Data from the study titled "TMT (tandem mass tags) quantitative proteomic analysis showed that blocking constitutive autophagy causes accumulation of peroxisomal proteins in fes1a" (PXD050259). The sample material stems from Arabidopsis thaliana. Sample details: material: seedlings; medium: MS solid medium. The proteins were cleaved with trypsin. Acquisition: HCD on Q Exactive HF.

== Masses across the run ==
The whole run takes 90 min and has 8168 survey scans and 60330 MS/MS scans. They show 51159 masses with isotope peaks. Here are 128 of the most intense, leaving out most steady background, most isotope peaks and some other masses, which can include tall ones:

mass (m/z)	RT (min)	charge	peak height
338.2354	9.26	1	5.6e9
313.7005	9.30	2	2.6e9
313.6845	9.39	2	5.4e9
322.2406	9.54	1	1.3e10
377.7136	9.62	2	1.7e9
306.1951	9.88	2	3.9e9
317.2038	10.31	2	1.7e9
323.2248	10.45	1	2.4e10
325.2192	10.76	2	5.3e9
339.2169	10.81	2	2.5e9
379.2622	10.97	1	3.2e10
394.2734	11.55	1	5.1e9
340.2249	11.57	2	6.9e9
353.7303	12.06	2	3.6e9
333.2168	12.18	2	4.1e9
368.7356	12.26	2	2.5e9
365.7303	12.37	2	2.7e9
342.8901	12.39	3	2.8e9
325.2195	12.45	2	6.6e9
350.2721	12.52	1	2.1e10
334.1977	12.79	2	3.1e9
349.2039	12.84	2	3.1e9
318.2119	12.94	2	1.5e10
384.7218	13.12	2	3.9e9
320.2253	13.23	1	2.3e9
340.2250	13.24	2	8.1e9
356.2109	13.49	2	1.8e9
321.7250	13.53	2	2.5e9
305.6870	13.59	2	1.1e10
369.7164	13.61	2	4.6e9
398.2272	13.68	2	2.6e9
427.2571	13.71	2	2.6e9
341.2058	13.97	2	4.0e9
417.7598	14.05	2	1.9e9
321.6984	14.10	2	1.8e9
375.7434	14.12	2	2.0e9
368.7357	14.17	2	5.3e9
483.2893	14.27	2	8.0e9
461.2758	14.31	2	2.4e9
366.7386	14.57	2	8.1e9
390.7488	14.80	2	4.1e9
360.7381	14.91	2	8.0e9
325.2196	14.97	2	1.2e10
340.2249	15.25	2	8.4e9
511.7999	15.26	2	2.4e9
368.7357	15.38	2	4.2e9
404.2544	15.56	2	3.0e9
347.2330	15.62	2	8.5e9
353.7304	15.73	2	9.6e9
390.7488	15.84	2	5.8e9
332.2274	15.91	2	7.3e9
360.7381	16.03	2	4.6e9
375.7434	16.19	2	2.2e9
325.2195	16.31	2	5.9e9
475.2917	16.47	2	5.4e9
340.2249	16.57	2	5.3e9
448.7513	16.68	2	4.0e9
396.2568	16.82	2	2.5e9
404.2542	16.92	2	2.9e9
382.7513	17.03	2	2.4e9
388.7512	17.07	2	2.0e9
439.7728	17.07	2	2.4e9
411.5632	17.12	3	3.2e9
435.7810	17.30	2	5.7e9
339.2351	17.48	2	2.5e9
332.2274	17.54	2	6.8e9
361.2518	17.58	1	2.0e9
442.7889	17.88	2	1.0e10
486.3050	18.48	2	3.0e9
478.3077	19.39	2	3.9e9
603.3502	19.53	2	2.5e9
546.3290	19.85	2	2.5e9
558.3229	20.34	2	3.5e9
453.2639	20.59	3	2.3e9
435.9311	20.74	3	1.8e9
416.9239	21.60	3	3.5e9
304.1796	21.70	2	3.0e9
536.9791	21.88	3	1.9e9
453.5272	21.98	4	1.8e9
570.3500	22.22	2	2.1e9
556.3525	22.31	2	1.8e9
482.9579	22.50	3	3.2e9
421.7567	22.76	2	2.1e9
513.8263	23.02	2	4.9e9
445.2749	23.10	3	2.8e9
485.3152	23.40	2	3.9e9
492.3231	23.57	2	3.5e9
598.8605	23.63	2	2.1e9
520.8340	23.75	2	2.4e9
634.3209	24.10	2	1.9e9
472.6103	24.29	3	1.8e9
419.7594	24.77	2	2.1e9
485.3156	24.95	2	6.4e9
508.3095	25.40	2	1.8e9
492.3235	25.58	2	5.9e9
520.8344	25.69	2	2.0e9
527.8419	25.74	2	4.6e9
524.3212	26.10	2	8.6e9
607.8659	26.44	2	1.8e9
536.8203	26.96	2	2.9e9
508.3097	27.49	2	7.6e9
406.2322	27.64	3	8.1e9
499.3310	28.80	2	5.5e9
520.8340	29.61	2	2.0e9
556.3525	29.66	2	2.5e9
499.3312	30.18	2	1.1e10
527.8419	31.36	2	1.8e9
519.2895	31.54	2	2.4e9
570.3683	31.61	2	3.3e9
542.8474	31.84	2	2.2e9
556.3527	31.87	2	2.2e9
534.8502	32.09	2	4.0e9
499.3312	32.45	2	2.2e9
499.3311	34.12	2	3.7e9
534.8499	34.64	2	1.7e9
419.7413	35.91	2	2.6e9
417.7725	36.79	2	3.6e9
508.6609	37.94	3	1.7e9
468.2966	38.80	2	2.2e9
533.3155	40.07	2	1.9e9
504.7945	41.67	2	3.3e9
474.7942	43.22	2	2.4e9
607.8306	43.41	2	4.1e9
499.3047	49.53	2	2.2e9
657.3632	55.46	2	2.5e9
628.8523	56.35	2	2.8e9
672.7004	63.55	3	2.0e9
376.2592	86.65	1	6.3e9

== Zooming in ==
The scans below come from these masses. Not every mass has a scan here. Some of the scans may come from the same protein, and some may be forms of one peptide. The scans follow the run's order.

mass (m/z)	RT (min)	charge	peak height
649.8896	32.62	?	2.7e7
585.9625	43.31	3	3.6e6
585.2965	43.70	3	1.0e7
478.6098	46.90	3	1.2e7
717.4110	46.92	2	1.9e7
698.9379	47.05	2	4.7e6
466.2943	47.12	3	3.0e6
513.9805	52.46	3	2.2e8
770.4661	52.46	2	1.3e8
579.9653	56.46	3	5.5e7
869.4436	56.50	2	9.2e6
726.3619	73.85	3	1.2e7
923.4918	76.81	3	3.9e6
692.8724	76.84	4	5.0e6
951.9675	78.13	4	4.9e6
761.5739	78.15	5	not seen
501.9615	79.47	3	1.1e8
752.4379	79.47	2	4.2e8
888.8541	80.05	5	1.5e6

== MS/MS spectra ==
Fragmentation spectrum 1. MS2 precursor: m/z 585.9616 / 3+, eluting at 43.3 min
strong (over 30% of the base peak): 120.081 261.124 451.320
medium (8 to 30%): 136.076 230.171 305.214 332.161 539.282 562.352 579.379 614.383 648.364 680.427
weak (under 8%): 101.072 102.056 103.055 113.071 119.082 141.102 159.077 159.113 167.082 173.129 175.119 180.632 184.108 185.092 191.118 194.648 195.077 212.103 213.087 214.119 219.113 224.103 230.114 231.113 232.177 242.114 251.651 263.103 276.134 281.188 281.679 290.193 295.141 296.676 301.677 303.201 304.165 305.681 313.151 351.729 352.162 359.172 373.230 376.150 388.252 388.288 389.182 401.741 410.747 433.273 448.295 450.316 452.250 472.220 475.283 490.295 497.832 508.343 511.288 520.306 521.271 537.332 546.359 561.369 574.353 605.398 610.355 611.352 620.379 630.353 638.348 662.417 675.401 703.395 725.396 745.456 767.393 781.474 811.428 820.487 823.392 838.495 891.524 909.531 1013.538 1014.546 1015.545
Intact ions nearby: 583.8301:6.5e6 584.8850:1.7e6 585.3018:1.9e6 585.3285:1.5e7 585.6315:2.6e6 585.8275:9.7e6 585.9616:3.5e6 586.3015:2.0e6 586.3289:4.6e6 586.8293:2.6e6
Top candidate: [TMTpro]-M[Oxidation]SVEFDNC[Carbamidomethyl]K[TMTpro] selected as M+2, 98%
Protein: Chaperonin 60 subunit beta 1, chloroplastic (CPN60B1, P21240)
Identified fragments: imm(E) 102.056; imm(F) 120.081; whole tag 305.214; y1+ 451.320; b1+ 452.250; b2-CH4SO+ 475.283; a2+ 511.288; b2-H2O+ 521.271; b2+ 539.282; b3-CH4SO+ 574.353; a3+ 610.355; y2+ 611.352; b3+ 638.348; b4-CH4SO+ 703.395; y3+ 725.396; b4+ 767.393; y4-NH3+ 823.392

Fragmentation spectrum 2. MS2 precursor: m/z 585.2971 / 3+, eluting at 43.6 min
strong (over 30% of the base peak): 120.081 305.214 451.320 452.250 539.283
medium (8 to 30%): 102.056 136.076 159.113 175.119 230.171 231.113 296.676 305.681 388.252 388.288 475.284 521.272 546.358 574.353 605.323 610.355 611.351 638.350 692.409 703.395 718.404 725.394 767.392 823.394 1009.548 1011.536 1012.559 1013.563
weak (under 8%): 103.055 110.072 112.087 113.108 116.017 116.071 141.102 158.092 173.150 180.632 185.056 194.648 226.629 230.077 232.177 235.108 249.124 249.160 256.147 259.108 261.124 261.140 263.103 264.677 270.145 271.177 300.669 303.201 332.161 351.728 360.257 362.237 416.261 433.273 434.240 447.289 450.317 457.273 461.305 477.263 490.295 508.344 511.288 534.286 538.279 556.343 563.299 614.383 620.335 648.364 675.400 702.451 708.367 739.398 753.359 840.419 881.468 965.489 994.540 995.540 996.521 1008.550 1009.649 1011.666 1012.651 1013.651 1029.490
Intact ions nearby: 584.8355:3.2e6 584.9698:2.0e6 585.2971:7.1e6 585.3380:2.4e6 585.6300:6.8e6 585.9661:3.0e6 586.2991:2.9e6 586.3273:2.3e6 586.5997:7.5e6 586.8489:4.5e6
Top candidate: [TMTpro]-M[Oxidation]SVEFDNC[Carbamidomethyl]K[TMTpro], 99%
Protein: Chaperonin 60 subunit beta 1, chloroplastic (CPN60B1, P21240)
Identified fragments: imm(E) 102.056; imm(F) 120.081; whole tag 305.214; y1+ 451.320; b1+ 452.250; b2-CH4SO+ 475.284; a2+ 511.288; b2-H2O+ 521.272; b2+ 539.283; b3-CH4SO+ 574.353; a3+ 610.355; y2+ 611.351; b3-H2O+ 620.335; b3+ 638.350; b4-CH4SO+ 703.395; y3-NH3+ 708.367; y3+ 725.394; a4+ 739.398; b4+ 767.392; y4-NH3+ 823.394; y4+ 840.419; b6-CH4SO+ 965.489; b6+ 1029.490

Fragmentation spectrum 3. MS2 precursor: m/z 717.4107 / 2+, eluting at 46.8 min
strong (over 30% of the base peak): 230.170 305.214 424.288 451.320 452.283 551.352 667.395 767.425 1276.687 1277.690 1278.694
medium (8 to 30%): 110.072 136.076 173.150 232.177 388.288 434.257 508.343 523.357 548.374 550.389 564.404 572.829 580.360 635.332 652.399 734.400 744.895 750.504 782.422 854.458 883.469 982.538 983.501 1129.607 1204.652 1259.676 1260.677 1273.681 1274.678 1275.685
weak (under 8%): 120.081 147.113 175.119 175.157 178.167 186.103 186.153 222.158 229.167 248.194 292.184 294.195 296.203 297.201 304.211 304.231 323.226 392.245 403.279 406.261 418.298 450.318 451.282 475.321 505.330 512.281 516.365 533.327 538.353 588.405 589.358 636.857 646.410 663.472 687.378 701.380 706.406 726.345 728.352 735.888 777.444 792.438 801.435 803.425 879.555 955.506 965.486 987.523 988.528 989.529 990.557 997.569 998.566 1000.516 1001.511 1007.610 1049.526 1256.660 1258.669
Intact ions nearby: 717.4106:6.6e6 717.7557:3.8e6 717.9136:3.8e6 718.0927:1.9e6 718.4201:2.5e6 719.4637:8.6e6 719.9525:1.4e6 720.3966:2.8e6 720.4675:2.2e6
Top candidate: [TMTpro]-FVTDSEK[TMTpro], 99%
Protein: Chaperonin 60 subunit beta 1, chloroplastic (CPN60B1, P21240) (or a close relative)
Identified fragments: imm(F) 120.081; whole tag 305.214; a1+ 424.288; y1+ 451.320; b1+ 452.283; a2+ 523.357; b2+ 551.352; y2+ 580.360; b3+ 652.399; y3+ 667.395; b4+ 767.425; y4+ 782.422; b5+ 854.458; y5+ 883.469; a6+ 955.506; b6-H2O+ 965.486; y6+ 982.538; b6+ 983.501

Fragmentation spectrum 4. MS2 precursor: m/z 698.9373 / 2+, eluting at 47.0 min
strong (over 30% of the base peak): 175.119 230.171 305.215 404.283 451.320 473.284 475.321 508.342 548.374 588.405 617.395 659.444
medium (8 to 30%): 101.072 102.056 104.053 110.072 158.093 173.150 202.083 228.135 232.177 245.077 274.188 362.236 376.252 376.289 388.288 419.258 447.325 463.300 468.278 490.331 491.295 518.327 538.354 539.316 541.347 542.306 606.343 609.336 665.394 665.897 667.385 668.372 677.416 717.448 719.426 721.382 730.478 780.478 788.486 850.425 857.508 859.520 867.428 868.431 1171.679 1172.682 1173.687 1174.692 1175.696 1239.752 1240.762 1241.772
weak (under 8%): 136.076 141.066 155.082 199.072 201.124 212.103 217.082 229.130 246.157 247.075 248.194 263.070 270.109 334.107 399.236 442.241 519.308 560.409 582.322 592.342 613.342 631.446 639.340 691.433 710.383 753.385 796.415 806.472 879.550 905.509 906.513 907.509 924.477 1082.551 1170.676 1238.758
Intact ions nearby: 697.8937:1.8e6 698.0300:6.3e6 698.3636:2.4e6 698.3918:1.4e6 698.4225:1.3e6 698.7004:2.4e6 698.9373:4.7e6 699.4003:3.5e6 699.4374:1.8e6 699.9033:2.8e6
Top candidate: [TMTpro]-NVVLESK[TMTpro], 90%
Protein: Chaperonin 60 subunit beta 1, chloroplastic (CPN60B1, P21240) (or a close relative)
Identified fragments: imm(E) 102.056; whole tag 305.215; b1+ 419.258; y1+ 451.320; a2+ 490.331; b2+ 518.327; y2+ 538.354; b3+ 617.395; b4+ 730.478; y4+ 780.478; b5+ 859.520; y5+ 879.550

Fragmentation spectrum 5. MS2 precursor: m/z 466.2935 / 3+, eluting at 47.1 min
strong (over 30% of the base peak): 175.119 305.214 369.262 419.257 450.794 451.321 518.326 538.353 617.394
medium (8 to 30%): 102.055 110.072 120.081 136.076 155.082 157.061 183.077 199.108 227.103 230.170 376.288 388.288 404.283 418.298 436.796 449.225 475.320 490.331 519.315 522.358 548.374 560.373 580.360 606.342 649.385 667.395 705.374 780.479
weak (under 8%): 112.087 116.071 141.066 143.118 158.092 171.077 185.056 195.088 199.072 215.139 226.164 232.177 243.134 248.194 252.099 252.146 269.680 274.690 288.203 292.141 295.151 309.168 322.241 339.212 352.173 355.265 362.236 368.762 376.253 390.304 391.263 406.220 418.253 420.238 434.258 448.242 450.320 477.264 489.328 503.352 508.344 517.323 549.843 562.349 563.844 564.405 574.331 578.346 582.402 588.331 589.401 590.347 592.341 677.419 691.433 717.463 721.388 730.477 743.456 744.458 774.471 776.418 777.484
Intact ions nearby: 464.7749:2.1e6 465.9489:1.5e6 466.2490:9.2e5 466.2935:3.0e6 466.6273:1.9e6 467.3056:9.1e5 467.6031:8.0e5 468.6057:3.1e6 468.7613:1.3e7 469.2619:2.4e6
The same neutral mass as scan 4, in a different charge state and at about the same time. Shared peaks include scan 4's b1+, b2+, b3+, b4+, y1+, y2+ and y4+.
Top candidate: [TMTpro]-NVVLESK[TMTpro], 95%
Protein: Chaperonin 60 subunit beta 1, chloroplastic (CPN60B1, P21240) (or a close relative)
Identified fragments: imm(E) 102.055; y1++ 226.164; y2++ 269.680; whole tag 305.214; a1+ 391.263; b1+ 419.257; y1+ 451.321; a2+ 490.331; b2+ 518.326; y2+ 538.353; a3+ 589.401; b3+ 617.394; y3-H2O+ 649.385; y3+ 667.395; b4+ 730.477; y4+ 780.479

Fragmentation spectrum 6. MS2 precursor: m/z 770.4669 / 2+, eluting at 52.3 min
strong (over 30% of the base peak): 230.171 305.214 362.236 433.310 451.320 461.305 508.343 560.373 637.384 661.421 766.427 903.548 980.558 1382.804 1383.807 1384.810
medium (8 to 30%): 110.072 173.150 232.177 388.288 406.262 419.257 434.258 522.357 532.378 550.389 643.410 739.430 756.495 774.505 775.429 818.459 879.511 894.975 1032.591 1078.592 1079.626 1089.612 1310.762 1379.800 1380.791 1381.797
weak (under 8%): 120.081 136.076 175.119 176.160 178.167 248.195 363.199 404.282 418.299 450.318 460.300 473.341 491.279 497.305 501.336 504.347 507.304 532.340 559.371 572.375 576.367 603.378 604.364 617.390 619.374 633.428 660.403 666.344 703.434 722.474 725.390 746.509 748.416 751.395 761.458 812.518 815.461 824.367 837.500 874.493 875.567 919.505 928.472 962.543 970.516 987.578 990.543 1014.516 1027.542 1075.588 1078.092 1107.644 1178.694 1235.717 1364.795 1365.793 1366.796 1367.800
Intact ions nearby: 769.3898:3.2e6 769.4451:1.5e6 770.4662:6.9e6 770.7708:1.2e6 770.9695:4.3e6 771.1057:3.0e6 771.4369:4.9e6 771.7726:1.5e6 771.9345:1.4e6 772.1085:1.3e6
Top candidate: [TMTpro]-GVVTLEEGK[TMTpro], 99%
Protein: Chaperonin 60 subunit beta 1, chloroplastic (CPN60B1, P21240) (or a close relative)
Identified fragments: whole tag 305.214; b1+ 362.236; a2+ 433.310; y1+ 451.320; b2+ 461.305; y2+ 508.343; a3+ 532.378; b3+ 560.373; y3-H2O+ 619.374; a4+ 633.428; y3+ 637.384; b4-H2O+ 643.410; b4+ 661.421; a5+ 746.509; y4-H2O+ 748.416; b5-H2O+ 756.495; parent-H2O++ 761.458; y4+ 766.427; b5+ 774.505; y5+ 879.511; b6+ 903.548; y6-H2O+ 962.543; y6+ 980.558; b7+ 1032.591; y7+ 1079.626; b8+ 1089.612; y8+ 1178.694

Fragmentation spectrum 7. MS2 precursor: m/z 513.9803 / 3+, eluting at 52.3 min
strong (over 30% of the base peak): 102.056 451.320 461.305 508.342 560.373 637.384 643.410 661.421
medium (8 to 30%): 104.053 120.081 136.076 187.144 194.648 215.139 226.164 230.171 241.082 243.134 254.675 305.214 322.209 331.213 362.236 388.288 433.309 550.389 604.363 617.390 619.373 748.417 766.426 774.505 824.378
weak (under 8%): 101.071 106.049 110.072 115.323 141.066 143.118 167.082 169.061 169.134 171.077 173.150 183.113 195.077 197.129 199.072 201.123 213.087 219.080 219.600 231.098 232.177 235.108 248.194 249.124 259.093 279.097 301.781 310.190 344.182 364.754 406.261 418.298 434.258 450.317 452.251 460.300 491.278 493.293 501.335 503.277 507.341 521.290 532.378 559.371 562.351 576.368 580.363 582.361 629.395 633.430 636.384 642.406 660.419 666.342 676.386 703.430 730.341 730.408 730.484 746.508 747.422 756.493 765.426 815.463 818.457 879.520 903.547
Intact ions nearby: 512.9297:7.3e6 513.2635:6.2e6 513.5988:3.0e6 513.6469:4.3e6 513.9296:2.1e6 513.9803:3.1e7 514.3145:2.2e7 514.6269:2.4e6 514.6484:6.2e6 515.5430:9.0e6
The same neutral mass as scan 6, in a different charge state and at about the same time. The peaks in common include that scan's b3+, b4+, b5+, b6+, y1+, y2+, y3+ and y4+.
Top candidate: [TMTpro]-GVVTLEEGK[TMTpro], 99%
Protein: Chaperonin 60 subunit beta 1, chloroplastic (CPN60B1, P21240) (or a close relative)
Identified fragments: imm(E) 102.056; int(VT-H2O) 183.113; int(TL-CO) 187.144; int(TL-H2O) 197.129; int(VT) 201.123; int(TL) 215.139; y1++ 226.164; int(EE-CO) 231.098; int(EE-H2O) 241.082; int(LE) 243.134; y2++ 254.675; int(EE) 259.093; whole tag 305.214; y3-H2O++ 310.190; int(TLE) 344.182; b1+ 362.236; a2+ 433.309; y1+ 451.320; b2+ 461.305; y2+ 508.342; a3+ 532.378; b3+ 560.373; y3-H2O+ 619.373; a4+ 633.430; y3+ 637.384; b4-H2O+ 643.410; b4+ 661.421; a5+ 746.508; y4-H2O+ 748.417; b5-H2O+ 756.493; y4+ 766.426; b5+ 774.505; b6+ 903.547

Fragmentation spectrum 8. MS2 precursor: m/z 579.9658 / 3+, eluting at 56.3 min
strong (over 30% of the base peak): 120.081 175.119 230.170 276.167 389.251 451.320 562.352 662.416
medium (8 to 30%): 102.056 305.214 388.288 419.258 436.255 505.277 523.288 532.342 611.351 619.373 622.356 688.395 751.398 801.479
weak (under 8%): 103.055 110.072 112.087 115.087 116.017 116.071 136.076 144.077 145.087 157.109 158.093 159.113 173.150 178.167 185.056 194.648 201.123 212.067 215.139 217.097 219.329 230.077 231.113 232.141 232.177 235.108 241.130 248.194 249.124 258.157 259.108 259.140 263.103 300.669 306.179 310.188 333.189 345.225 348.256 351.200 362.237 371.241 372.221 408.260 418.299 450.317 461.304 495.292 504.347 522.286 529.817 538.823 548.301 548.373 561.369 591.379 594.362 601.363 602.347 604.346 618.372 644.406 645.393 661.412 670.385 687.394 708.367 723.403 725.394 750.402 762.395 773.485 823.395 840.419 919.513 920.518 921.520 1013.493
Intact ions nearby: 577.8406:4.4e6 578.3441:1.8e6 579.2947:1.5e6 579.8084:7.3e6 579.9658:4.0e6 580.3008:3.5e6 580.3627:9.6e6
Compared with scan 2, the neutral mass is about 15.99 Da lighter. Recurring here: scan 2's y1+, y2+, y3+ and y4+. Moved by the same mass: scan 2's b1+ to 436.255, b2+ to 523.288, b3+ to 622.356, b4+ to 751.398, b6+ to 1013.493.
Top candidate: [TMTpro]-MSVEFDNC[Carbamidomethyl]K[TMTpro], 99%
Protein: Chaperonin 60 subunit beta 1, chloroplastic (CPN60B1, P21240)
Identified fragments: imm(E) 102.056; imm(F) 120.081; whole tag 305.214; y2++ 306.179; a1+ 408.260; b1+ 436.255; y1+ 451.320; a2+ 495.292; b2-H2O+ 505.277; b2+ 523.288; a3+ 594.362; b3-H2O+ 604.346; y2+ 611.351; b3+ 622.356; y3-NH3+ 708.367; a4+ 723.403; y3+ 725.394; b4+ 751.398; y4-NH3+ 823.395; y4+ 840.419; b6+ 1013.493

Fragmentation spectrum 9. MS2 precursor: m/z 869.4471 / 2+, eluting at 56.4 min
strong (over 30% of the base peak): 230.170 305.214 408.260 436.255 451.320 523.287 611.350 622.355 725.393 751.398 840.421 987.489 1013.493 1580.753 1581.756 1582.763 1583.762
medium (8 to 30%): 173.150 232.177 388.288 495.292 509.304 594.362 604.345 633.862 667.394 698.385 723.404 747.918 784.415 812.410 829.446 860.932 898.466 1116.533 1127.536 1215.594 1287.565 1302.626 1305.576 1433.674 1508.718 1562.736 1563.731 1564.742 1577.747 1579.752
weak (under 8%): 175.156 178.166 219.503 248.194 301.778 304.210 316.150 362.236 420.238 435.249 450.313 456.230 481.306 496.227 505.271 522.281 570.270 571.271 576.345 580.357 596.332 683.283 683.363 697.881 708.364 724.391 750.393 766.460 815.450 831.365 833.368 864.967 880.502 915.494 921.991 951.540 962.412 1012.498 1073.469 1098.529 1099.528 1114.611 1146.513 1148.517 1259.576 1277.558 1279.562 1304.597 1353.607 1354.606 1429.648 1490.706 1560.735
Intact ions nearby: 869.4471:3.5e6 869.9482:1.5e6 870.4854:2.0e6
Same neutral mass as scan 8, in a different charge state and at about the same time. Shared peaks include that scan's b2+, b3+, b4+, b6+, y1+, y2+, y3+ and y4+.
Top candidate: [TMTpro]-MSVEFDNC[Carbamidomethyl]K[TMTpro], 99%
Protein: Chaperonin 60 subunit beta 1, chloroplastic (CPN60B1, P21240)
Identified fragments: whole tag 305.214; int(SVE) 316.150; a1+ 408.260; b1+ 436.255; y1+ 451.320; a2+ 495.292; b2-H2O+ 505.271; b2+ 523.287; a3+ 594.362; b3-H2O+ 604.345; y2+ 611.350; b3+ 622.355; y3-NH3+ 708.364; a4+ 723.404; y3+ 725.393; b4+ 751.398; y4+ 840.421; parent-NH3++ 860.932; b5+ 898.466; y5+ 987.489; b6+ 1013.493; y6-H2O+ 1098.529; y6-H2O+ isotope 1099.528; y6+ 1116.533; b7+ 1127.536; y7+ 1215.594; a8+ 1259.576; b8+ 1287.565; y8+ 1302.626
Probably mixed in: [TMTpro]-DLK[TMTpro]EGDEVYANVSEK[TMTpro], charge 3, m/z 870.15; its peaks: y3+ 667.394; y4+ 766.460; y5+ 880.502; y6+ 951.540; y7+ 1114.611

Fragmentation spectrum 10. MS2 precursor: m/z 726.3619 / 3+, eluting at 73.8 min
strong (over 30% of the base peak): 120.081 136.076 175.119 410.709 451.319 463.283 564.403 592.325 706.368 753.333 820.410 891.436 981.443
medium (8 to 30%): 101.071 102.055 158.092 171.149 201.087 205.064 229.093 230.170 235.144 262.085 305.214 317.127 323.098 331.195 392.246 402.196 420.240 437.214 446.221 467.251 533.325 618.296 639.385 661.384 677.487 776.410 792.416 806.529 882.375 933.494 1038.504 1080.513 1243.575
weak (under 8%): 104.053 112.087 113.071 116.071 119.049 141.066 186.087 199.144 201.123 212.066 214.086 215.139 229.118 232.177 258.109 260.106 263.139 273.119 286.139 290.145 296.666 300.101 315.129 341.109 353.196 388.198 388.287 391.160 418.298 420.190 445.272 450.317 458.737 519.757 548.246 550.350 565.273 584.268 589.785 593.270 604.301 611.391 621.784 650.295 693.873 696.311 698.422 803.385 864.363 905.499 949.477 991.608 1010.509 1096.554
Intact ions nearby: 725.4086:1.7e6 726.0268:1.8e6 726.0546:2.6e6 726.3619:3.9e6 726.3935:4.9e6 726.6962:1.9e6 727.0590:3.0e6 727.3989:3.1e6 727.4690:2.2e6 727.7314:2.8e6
Top candidate: [TMTpro]-SAENNLYVVEGMQFDR selected as M+1, 99%
Protein: Chaperonin 60 subunit beta 1, chloroplastic (CPN60B1, P21240) (or a close relative)
Identified fragments: imm(Q) 101.071; imm(E) 102.055; imm(M) 104.053; imm(R-NH3) 112.087; imm(F) 120.081; imm(Y) 136.076; y1-NH3+ 158.092; int(VV-CO) 171.149; y1+ 175.119; int(VV) 199.144; int(AE) 201.087; int(VE-CO) 201.123; int(NN) 229.093; int(VE) 229.118; int(YV-CO) 235.144; int(MQ) 260.106; int(YV) 263.139; y2-NH3+ 273.119; int(VEG) 286.139; y2+ 290.145; whole tag 305.214; int(AEN) 315.129; int(GMQ) 317.127; int(QFD) 391.160; b1+ 392.246; y3-NH3+ 420.190; y3+ 437.214; b2-H2O+ 445.272; b2+ 463.283; y4-NH3+ 548.246; y4+ 565.273; b3+ 592.325; y5+ 696.311; b4+ 706.368; y6+ 753.333; a5+ 792.416; b5-NH3+ 803.385; b5+ 820.410; y7-H2O+ 864.363; y7+ 882.375; a6+ 905.499; b6+ 933.494; y8+ 981.443; y9+ 1080.513; b7+ 1096.554; y10+ 1243.575

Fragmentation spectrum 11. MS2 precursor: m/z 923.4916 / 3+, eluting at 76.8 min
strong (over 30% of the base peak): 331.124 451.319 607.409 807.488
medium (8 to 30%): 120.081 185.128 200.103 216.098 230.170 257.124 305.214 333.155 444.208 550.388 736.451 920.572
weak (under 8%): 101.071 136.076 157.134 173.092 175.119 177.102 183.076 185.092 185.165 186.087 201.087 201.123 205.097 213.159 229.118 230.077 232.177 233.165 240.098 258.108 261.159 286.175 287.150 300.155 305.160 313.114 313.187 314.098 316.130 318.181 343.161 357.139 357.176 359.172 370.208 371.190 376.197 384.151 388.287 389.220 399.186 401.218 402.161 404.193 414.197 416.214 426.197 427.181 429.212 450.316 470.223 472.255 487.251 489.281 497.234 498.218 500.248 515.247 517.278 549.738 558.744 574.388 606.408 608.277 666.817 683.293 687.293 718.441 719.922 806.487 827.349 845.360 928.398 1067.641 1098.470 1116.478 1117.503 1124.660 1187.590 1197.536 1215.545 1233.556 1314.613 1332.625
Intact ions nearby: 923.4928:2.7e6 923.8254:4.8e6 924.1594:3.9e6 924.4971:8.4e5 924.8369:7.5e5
Top candidate: TNDLAGDGTTTSVVLAQGFIAEGVK[TMTpro], 99%
Protein: Chaperonin 60 subunit beta 1, chloroplastic (CPN60B1, P21240) (or a close relative)
Identified fragments: imm(Q) 101.071; imm(F) 120.081; int(LA-CO) 157.134; int(AE-CO) 173.092; int(GF-CO) 177.102; int(AE-H2O) 183.076; int(LA) 185.128; int(VL-CO) 185.165; int(QG) 186.087; int(AQ) 200.103; int(AE) 201.087; int(DL-CO) 201.123; int(GF) 205.097; int(VL) 213.159; b2+ 216.098; int(DL) 229.118; int(ND) 230.077; int(FI-CO) 233.165; int(AEG-H2O) 240.098; int(AQG) 257.124; int(AEG) 258.108; int(FI) 261.159; int(SVV) 286.175; int(DLA) 300.155; whole tag 305.214; b3-H2O+ 313.114; int(LAQ) 313.187; b3-NH3+ 314.098; int(GFI) 318.181; b3+ 331.124; int(QGF) 333.155; int(NDL) 343.161; int(DLAG) 357.176; int(LAQG) 370.208; int(IAEG) 371.190; int(GFIA) 389.220; int(AQGF) 404.193; int(NDLA) 414.197; a4+ 416.214; b4-H2O+ 426.197; b4-NH3+ 427.181; b4+ 444.208; y1+ 451.319; a5+ 487.251; b5-H2O+ 497.234; b5-NH3+ 498.218; b5+ 515.247; y2+ 550.388; y3+ 607.409; b7+ 687.293; y4-H2O+ 718.441; y4+ 736.451; y5+ 807.488; b9-H2O+ 827.349; b9+ 845.360; y6+ 920.572; b10-H2O+ 928.398; y7+ 1067.641; b12-H2O+ 1116.478; y8+ 1124.660; b13-H2O+ 1215.545; b13+ 1233.556; b14-H2O+ 1314.613; b14+ 1332.625

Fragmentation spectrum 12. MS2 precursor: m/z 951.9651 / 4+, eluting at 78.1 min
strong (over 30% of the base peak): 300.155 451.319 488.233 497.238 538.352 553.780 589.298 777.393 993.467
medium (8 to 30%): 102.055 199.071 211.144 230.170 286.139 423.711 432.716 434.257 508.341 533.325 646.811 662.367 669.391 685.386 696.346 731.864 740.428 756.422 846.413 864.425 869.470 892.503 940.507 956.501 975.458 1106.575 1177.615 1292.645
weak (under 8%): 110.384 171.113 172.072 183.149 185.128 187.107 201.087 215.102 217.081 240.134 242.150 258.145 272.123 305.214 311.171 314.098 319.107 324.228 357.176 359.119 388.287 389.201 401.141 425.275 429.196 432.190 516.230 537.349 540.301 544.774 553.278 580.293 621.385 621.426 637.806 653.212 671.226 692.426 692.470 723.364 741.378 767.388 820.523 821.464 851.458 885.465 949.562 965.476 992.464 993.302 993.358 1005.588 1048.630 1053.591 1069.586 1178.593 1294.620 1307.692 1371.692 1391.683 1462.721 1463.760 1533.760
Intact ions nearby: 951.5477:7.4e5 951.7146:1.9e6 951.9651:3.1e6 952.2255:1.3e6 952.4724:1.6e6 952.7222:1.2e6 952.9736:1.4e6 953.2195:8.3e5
Top candidate: [TMTpro]-EVEDSELADVAAVSAGNNDEIGNM[Oxidation]IAEAMSK[TMTpro] selected as M+1, 45%; [TMTpro]-EVEDSELADVAAVSAGN[Deamidated]NDEIGNM[Oxidation]IAEAMSK[TMTpro], 25%; [TMTpro]-EVEDSELADVAAVSAGNN[Deamidated]DEIGNM[Oxidation]IAEAMSK[TMTpro], 25%
Either deamidation, or the instrument picked a heavier isotope.
Protein: Chaperonin 60 subunit beta 1, chloroplastic (CPN60B1, P21240)
Identified fragments, taking the likeliest candidate: imm(E) 102.055; int(VA) 171.113; int(GN) 172.072; int(LA) 185.128; int(VS) 187.107; int(SE-H2O) 199.071; int(AE) 201.087; int(DV) 215.102; int(SE) 217.081; int(AVS-H2O) 240.134; int(VAA) 242.150; int(AVS) 258.145; int(AEA) 272.123; int(ADV) 286.139; int(LAD) 300.155; whole tag 305.214; int(GNM[Oxidation]) 319.107; int(ADVA) 357.176; int(NDE) 359.119; int(GNND) 401.141; int(ELAD) 429.196; int(IGNM[Oxidation]) 432.190; b1+ 434.257; y1+ 451.319; b2+ 533.325; y2+ 538.352; b3+ 662.367; y3+ 669.391; y4+ 740.428; b4+ 777.393; b5-H2O+ 846.413; y5-H2O+ 851.458; b5+ 864.425; y5+ 869.470; y6+ 940.507; a6+ 965.476; b6-H2O+ 975.458; b6+ 993.467; y7+ 1053.591; y10-CH4SO+ 1307.692; y10+ 1371.692; b10+ 1391.683; b11+ 1462.721; b12+ 1533.760

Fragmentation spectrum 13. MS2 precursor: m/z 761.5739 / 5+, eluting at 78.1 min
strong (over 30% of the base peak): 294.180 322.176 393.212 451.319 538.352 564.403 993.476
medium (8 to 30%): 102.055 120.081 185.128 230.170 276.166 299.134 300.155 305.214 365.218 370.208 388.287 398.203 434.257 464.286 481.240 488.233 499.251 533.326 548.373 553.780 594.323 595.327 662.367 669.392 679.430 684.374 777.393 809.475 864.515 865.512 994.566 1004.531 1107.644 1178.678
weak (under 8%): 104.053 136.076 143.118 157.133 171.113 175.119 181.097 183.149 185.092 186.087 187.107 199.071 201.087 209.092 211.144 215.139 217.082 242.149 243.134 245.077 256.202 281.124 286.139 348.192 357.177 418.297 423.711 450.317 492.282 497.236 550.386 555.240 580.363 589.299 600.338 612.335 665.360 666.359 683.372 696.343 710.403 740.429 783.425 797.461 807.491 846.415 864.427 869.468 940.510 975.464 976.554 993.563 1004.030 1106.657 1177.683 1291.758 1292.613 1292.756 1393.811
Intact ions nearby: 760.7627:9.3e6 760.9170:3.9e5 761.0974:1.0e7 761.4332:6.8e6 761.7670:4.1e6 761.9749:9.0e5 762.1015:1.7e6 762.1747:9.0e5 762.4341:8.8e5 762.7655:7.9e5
Top candidate: [TMTpro]-EVEDSELADVAAVSAGNNDEIGNM[Oxidation]IAEAMSK[TMTpro], 90%
Protein: Chaperonin 60 subunit beta 1, chloroplastic (CPN60B1, P21240)
Identified fragments: imm(E) 102.055; imm(M) 104.053; int(VAA) 242.149; int(ADV) 286.139; int(LAD) 300.155; whole tag 305.214; int(ADVA) 357.177; b1+ 434.257; y1+ 451.319; b2+ 533.326; y2+ 538.352; b3+ 662.367; y3+ 669.392; y4+ 740.429; b4+ 777.393; b5-H2O+ 846.415; b5+ 864.427; y5+ 869.468; y6+ 940.510; b6-H2O+ 975.464; b6+ 993.476; b9+ 1292.613

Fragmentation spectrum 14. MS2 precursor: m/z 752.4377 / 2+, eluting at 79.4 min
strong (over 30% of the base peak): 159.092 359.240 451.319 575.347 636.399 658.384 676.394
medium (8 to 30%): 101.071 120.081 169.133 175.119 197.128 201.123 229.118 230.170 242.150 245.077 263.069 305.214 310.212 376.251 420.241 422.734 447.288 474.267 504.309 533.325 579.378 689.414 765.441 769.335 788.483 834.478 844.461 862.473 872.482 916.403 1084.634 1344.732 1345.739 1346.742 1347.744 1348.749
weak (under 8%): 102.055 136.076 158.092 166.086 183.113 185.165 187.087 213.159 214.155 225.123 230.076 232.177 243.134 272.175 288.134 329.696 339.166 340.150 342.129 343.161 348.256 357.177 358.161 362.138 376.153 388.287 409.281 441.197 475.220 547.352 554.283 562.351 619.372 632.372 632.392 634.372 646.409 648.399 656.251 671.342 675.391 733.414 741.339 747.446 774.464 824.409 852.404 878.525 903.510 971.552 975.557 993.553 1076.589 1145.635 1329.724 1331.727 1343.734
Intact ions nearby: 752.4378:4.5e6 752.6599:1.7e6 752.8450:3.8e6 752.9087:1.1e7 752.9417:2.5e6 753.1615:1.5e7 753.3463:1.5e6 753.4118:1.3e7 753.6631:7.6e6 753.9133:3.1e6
Top candidate: [TMTpro]-DLVGVLEDAIR, 99%
Protein: Chaperonin 60 subunit beta 1, chloroplastic (CPN60B1, P21240) (or a close relative)
Identified fragments: imm(E) 102.055; y1-NH3+ 158.092; y1+ 175.119; whole tag 305.214; y3+ 359.240; b1+ 420.241; y4+ 474.267; b2+ 533.325; b3+ 632.392; b4+ 689.414; b5+ 788.483; y8+ 872.482; y9+ 971.552; y10+ 1084.634; b8+ 1145.635
Probably mixed in: [TMTpro]-AAGATWIQLDEPVLVM[Oxidation]DLEGQK[TMTpro], charge 4, m/z 752.91; its peaks: b2+ 447.288; y1+ 451.319; b3+ 504.309; b4+ 575.347; y2+ 579.378; y3+ 636.399; b5+ 676.394; y4+ 765.441; b6+ 862.473; y5+ 878.525; b7+ 975.557; y6+ 993.553; b10+ 1331.727

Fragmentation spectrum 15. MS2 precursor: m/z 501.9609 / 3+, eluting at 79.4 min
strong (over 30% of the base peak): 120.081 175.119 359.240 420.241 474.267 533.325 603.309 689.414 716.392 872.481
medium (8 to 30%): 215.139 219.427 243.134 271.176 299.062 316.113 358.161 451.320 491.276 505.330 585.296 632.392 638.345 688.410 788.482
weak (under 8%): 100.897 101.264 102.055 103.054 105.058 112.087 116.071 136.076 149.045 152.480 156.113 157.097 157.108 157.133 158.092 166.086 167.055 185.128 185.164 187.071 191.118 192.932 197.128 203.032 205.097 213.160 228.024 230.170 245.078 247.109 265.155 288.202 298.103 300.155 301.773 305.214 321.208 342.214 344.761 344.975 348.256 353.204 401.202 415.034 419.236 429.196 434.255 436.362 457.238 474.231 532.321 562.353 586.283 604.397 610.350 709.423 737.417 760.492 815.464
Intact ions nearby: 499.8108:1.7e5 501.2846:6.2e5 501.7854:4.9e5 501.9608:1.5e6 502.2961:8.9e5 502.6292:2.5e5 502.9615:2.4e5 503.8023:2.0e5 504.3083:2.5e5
The same neutral mass as scan 14, at another charge and at about the same time. Recurring here: that scan's b2+, b3+, b4+, b5+, y1+, y3+, y4+ and y8+.
Top candidate: [TMTpro]-DLVGVLEDAIR, 99%
Protein: Chaperonin 60 subunit beta 1, chloroplastic (CPN60B1, P21240) (or a close relative)
Identified fragments: imm(E) 102.055; imm(R-NH3) 112.087; int(VG) 157.097; y1-H2O+ 157.108; int(AI-CO) 157.133; y1-NH3+ 158.092; y1+ 175.119; int(AI) 185.128; int(LV-CO) 185.164; int(DA) 187.071; int(LV) 213.160; int(LE-CO) 215.139; int(LE) 243.134; int(ED) 245.078; y2-NH3+ 271.176; y2+ 288.202; int(EDA-H2O) 298.103; int(DAI) 300.155; whole tag 305.214; int(EDA) 316.113; y3-NH3+ 342.214; int(LED) 358.161; y3+ 359.240; b1+ 420.241; int(LEDA) 429.196; y4-NH3+ 457.238; y4+ 474.267; a2+ 505.330; b2+ 533.325; y5-H2O+ 585.296; y5-NH3+ 586.283; y5+ 603.309; a3+ 604.397; b3+ 632.392; b4+ 689.414; y6+ 716.392; a5+ 760.492; b5+ 788.482; y7+ 815.464; y8+ 872.481

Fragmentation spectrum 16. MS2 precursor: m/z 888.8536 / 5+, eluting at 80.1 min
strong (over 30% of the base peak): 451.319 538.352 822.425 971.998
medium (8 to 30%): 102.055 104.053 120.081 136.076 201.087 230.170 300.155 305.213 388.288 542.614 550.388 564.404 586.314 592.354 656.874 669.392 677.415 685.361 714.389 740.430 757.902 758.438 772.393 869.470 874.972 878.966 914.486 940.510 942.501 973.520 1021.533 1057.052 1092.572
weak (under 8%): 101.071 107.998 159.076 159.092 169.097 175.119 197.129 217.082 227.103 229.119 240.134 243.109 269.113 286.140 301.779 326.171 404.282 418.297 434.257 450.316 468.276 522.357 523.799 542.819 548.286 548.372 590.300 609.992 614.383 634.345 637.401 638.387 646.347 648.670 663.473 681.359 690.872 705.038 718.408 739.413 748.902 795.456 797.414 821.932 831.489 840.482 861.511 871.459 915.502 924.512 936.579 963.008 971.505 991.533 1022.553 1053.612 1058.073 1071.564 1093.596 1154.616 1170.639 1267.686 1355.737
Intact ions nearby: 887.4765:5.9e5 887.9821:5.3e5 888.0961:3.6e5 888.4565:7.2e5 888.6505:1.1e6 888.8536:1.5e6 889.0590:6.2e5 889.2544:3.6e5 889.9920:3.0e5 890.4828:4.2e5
Top candidate: [TMTpro]-MSK[TMTpro]EVEDSELADVAAVSAGNNDEIGNMIAEAMSK[TMTpro] selected as M+2, 85%; [TMTpro]-MSK[TMTpro]EVEDSELADVAAVSAGNNDEIGN[Deamidated]MIAEAMSK[TMTpro] selected as M+1, 5%
Either deamidation, or the instrument picked a heavier isotope.
Protein: Chaperonin 60 subunit beta 1, chloroplastic (CPN60B1, P21240)
Identified fragments, taking the likeliest candidate: imm(E) 102.055; imm(M) 104.053; int(SA) 159.076; int(AE) 201.087; int(SE) 217.082; int(EV) 229.119; int(AGN) 243.109; int(ADV) 286.140; int(LAD) 300.155; whole tag 305.213; y1+ 451.319; y2+ 538.352; b4++ 542.819; b5++ 592.354; b6++ 656.874; y3+ 669.392; b7++ 714.389; y4+ 740.430; b8-H2O++ 748.902; b8++ 757.902; b9++ 822.425; y5+ 869.470; b10++ 878.966; b11++ 914.486; y6+ 940.510; b12++ 971.998; b13++ 1021.533; b14++ 1057.052; b15++ 1092.572

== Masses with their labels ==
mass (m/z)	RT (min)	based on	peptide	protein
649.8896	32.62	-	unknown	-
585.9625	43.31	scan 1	[TMTpro]-M[Oxidation]SVEFDNC[Carbamidomethyl]K[TMTpro] selected as M+2	CPN60B1
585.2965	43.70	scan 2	[TMTpro]-M[Oxidation]SVEFDNC[Carbamidomethyl]K[TMTpro]	CPN60B1
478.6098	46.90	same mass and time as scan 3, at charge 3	[TMTpro]-FVTDSEK[TMTpro]	CPN60B1 (or a close relative)
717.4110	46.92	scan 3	[TMTpro]-FVTDSEK[TMTpro]	CPN60B1 (or a close relative)
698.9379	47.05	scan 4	[TMTpro]-NVVLESK[TMTpro]	CPN60B1 (or a close relative)
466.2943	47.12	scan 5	[TMTpro]-NVVLESK[TMTpro]	CPN60B1 (or a close relative)
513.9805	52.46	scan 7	[TMTpro]-GVVTLEEGK[TMTpro]	CPN60B1 (or a close relative)
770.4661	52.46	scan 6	[TMTpro]-GVVTLEEGK[TMTpro]	CPN60B1 (or a close relative)
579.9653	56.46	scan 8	[TMTpro]-MSVEFDNC[Carbamidomethyl]K[TMTpro]	CPN60B1
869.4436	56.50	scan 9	[TMTpro]-MSVEFDNC[Carbamidomethyl]K[TMTpro]	CPN60B1
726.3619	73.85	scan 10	[TMTpro]-SAENNLYVVEGMQFDR selected as M+1	CPN60B1 (or a close relative)
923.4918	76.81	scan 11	TNDLAGDGTTTSVVLAQGFIAEGVK[TMTpro]	CPN60B1 (or a close relative)
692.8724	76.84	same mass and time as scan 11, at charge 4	TNDLAGDGTTTSVVLAQGFIAEGVK[TMTpro]	CPN60B1 (or a close relative)
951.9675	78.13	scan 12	[TMTpro]-EVEDSELADVAAVSAGNNDEIGNM[Oxidation]IAEAMSK[TMTpro] selected as M+1 (uncertain)	CPN60B1
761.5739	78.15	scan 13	[TMTpro]-EVEDSELADVAAVSAGNNDEIGNM[Oxidation]IAEAMSK[TMTpro]	CPN60B1
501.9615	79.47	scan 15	[TMTpro]-DLVGVLEDAIR	CPN60B1 (or a close relative)
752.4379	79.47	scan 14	[TMTpro]-DLVGVLEDAIR	CPN60B1 (or a close relative)
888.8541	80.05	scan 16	[TMTpro]-MSK[TMTpro]EVEDSELADVAAVSAGNNDEIGNMIAEAMSK[TMTpro] selected as M+2	CPN60B1

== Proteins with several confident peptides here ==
- Scans 1, 2, 3, 4, 5, 6, 7, 8, 9, 10, 11, 12, 13, 14, 15 and 16: 9 peptides of Chaperonin 60 subunit beta 1, chloroplastic (CPN60B1, P21240). These scans cover residues 92-98, 136-160, 189-222, 227-251, 258-273 and 286-296 of its 600 residues. 6 of the peptides could also come from a close relative.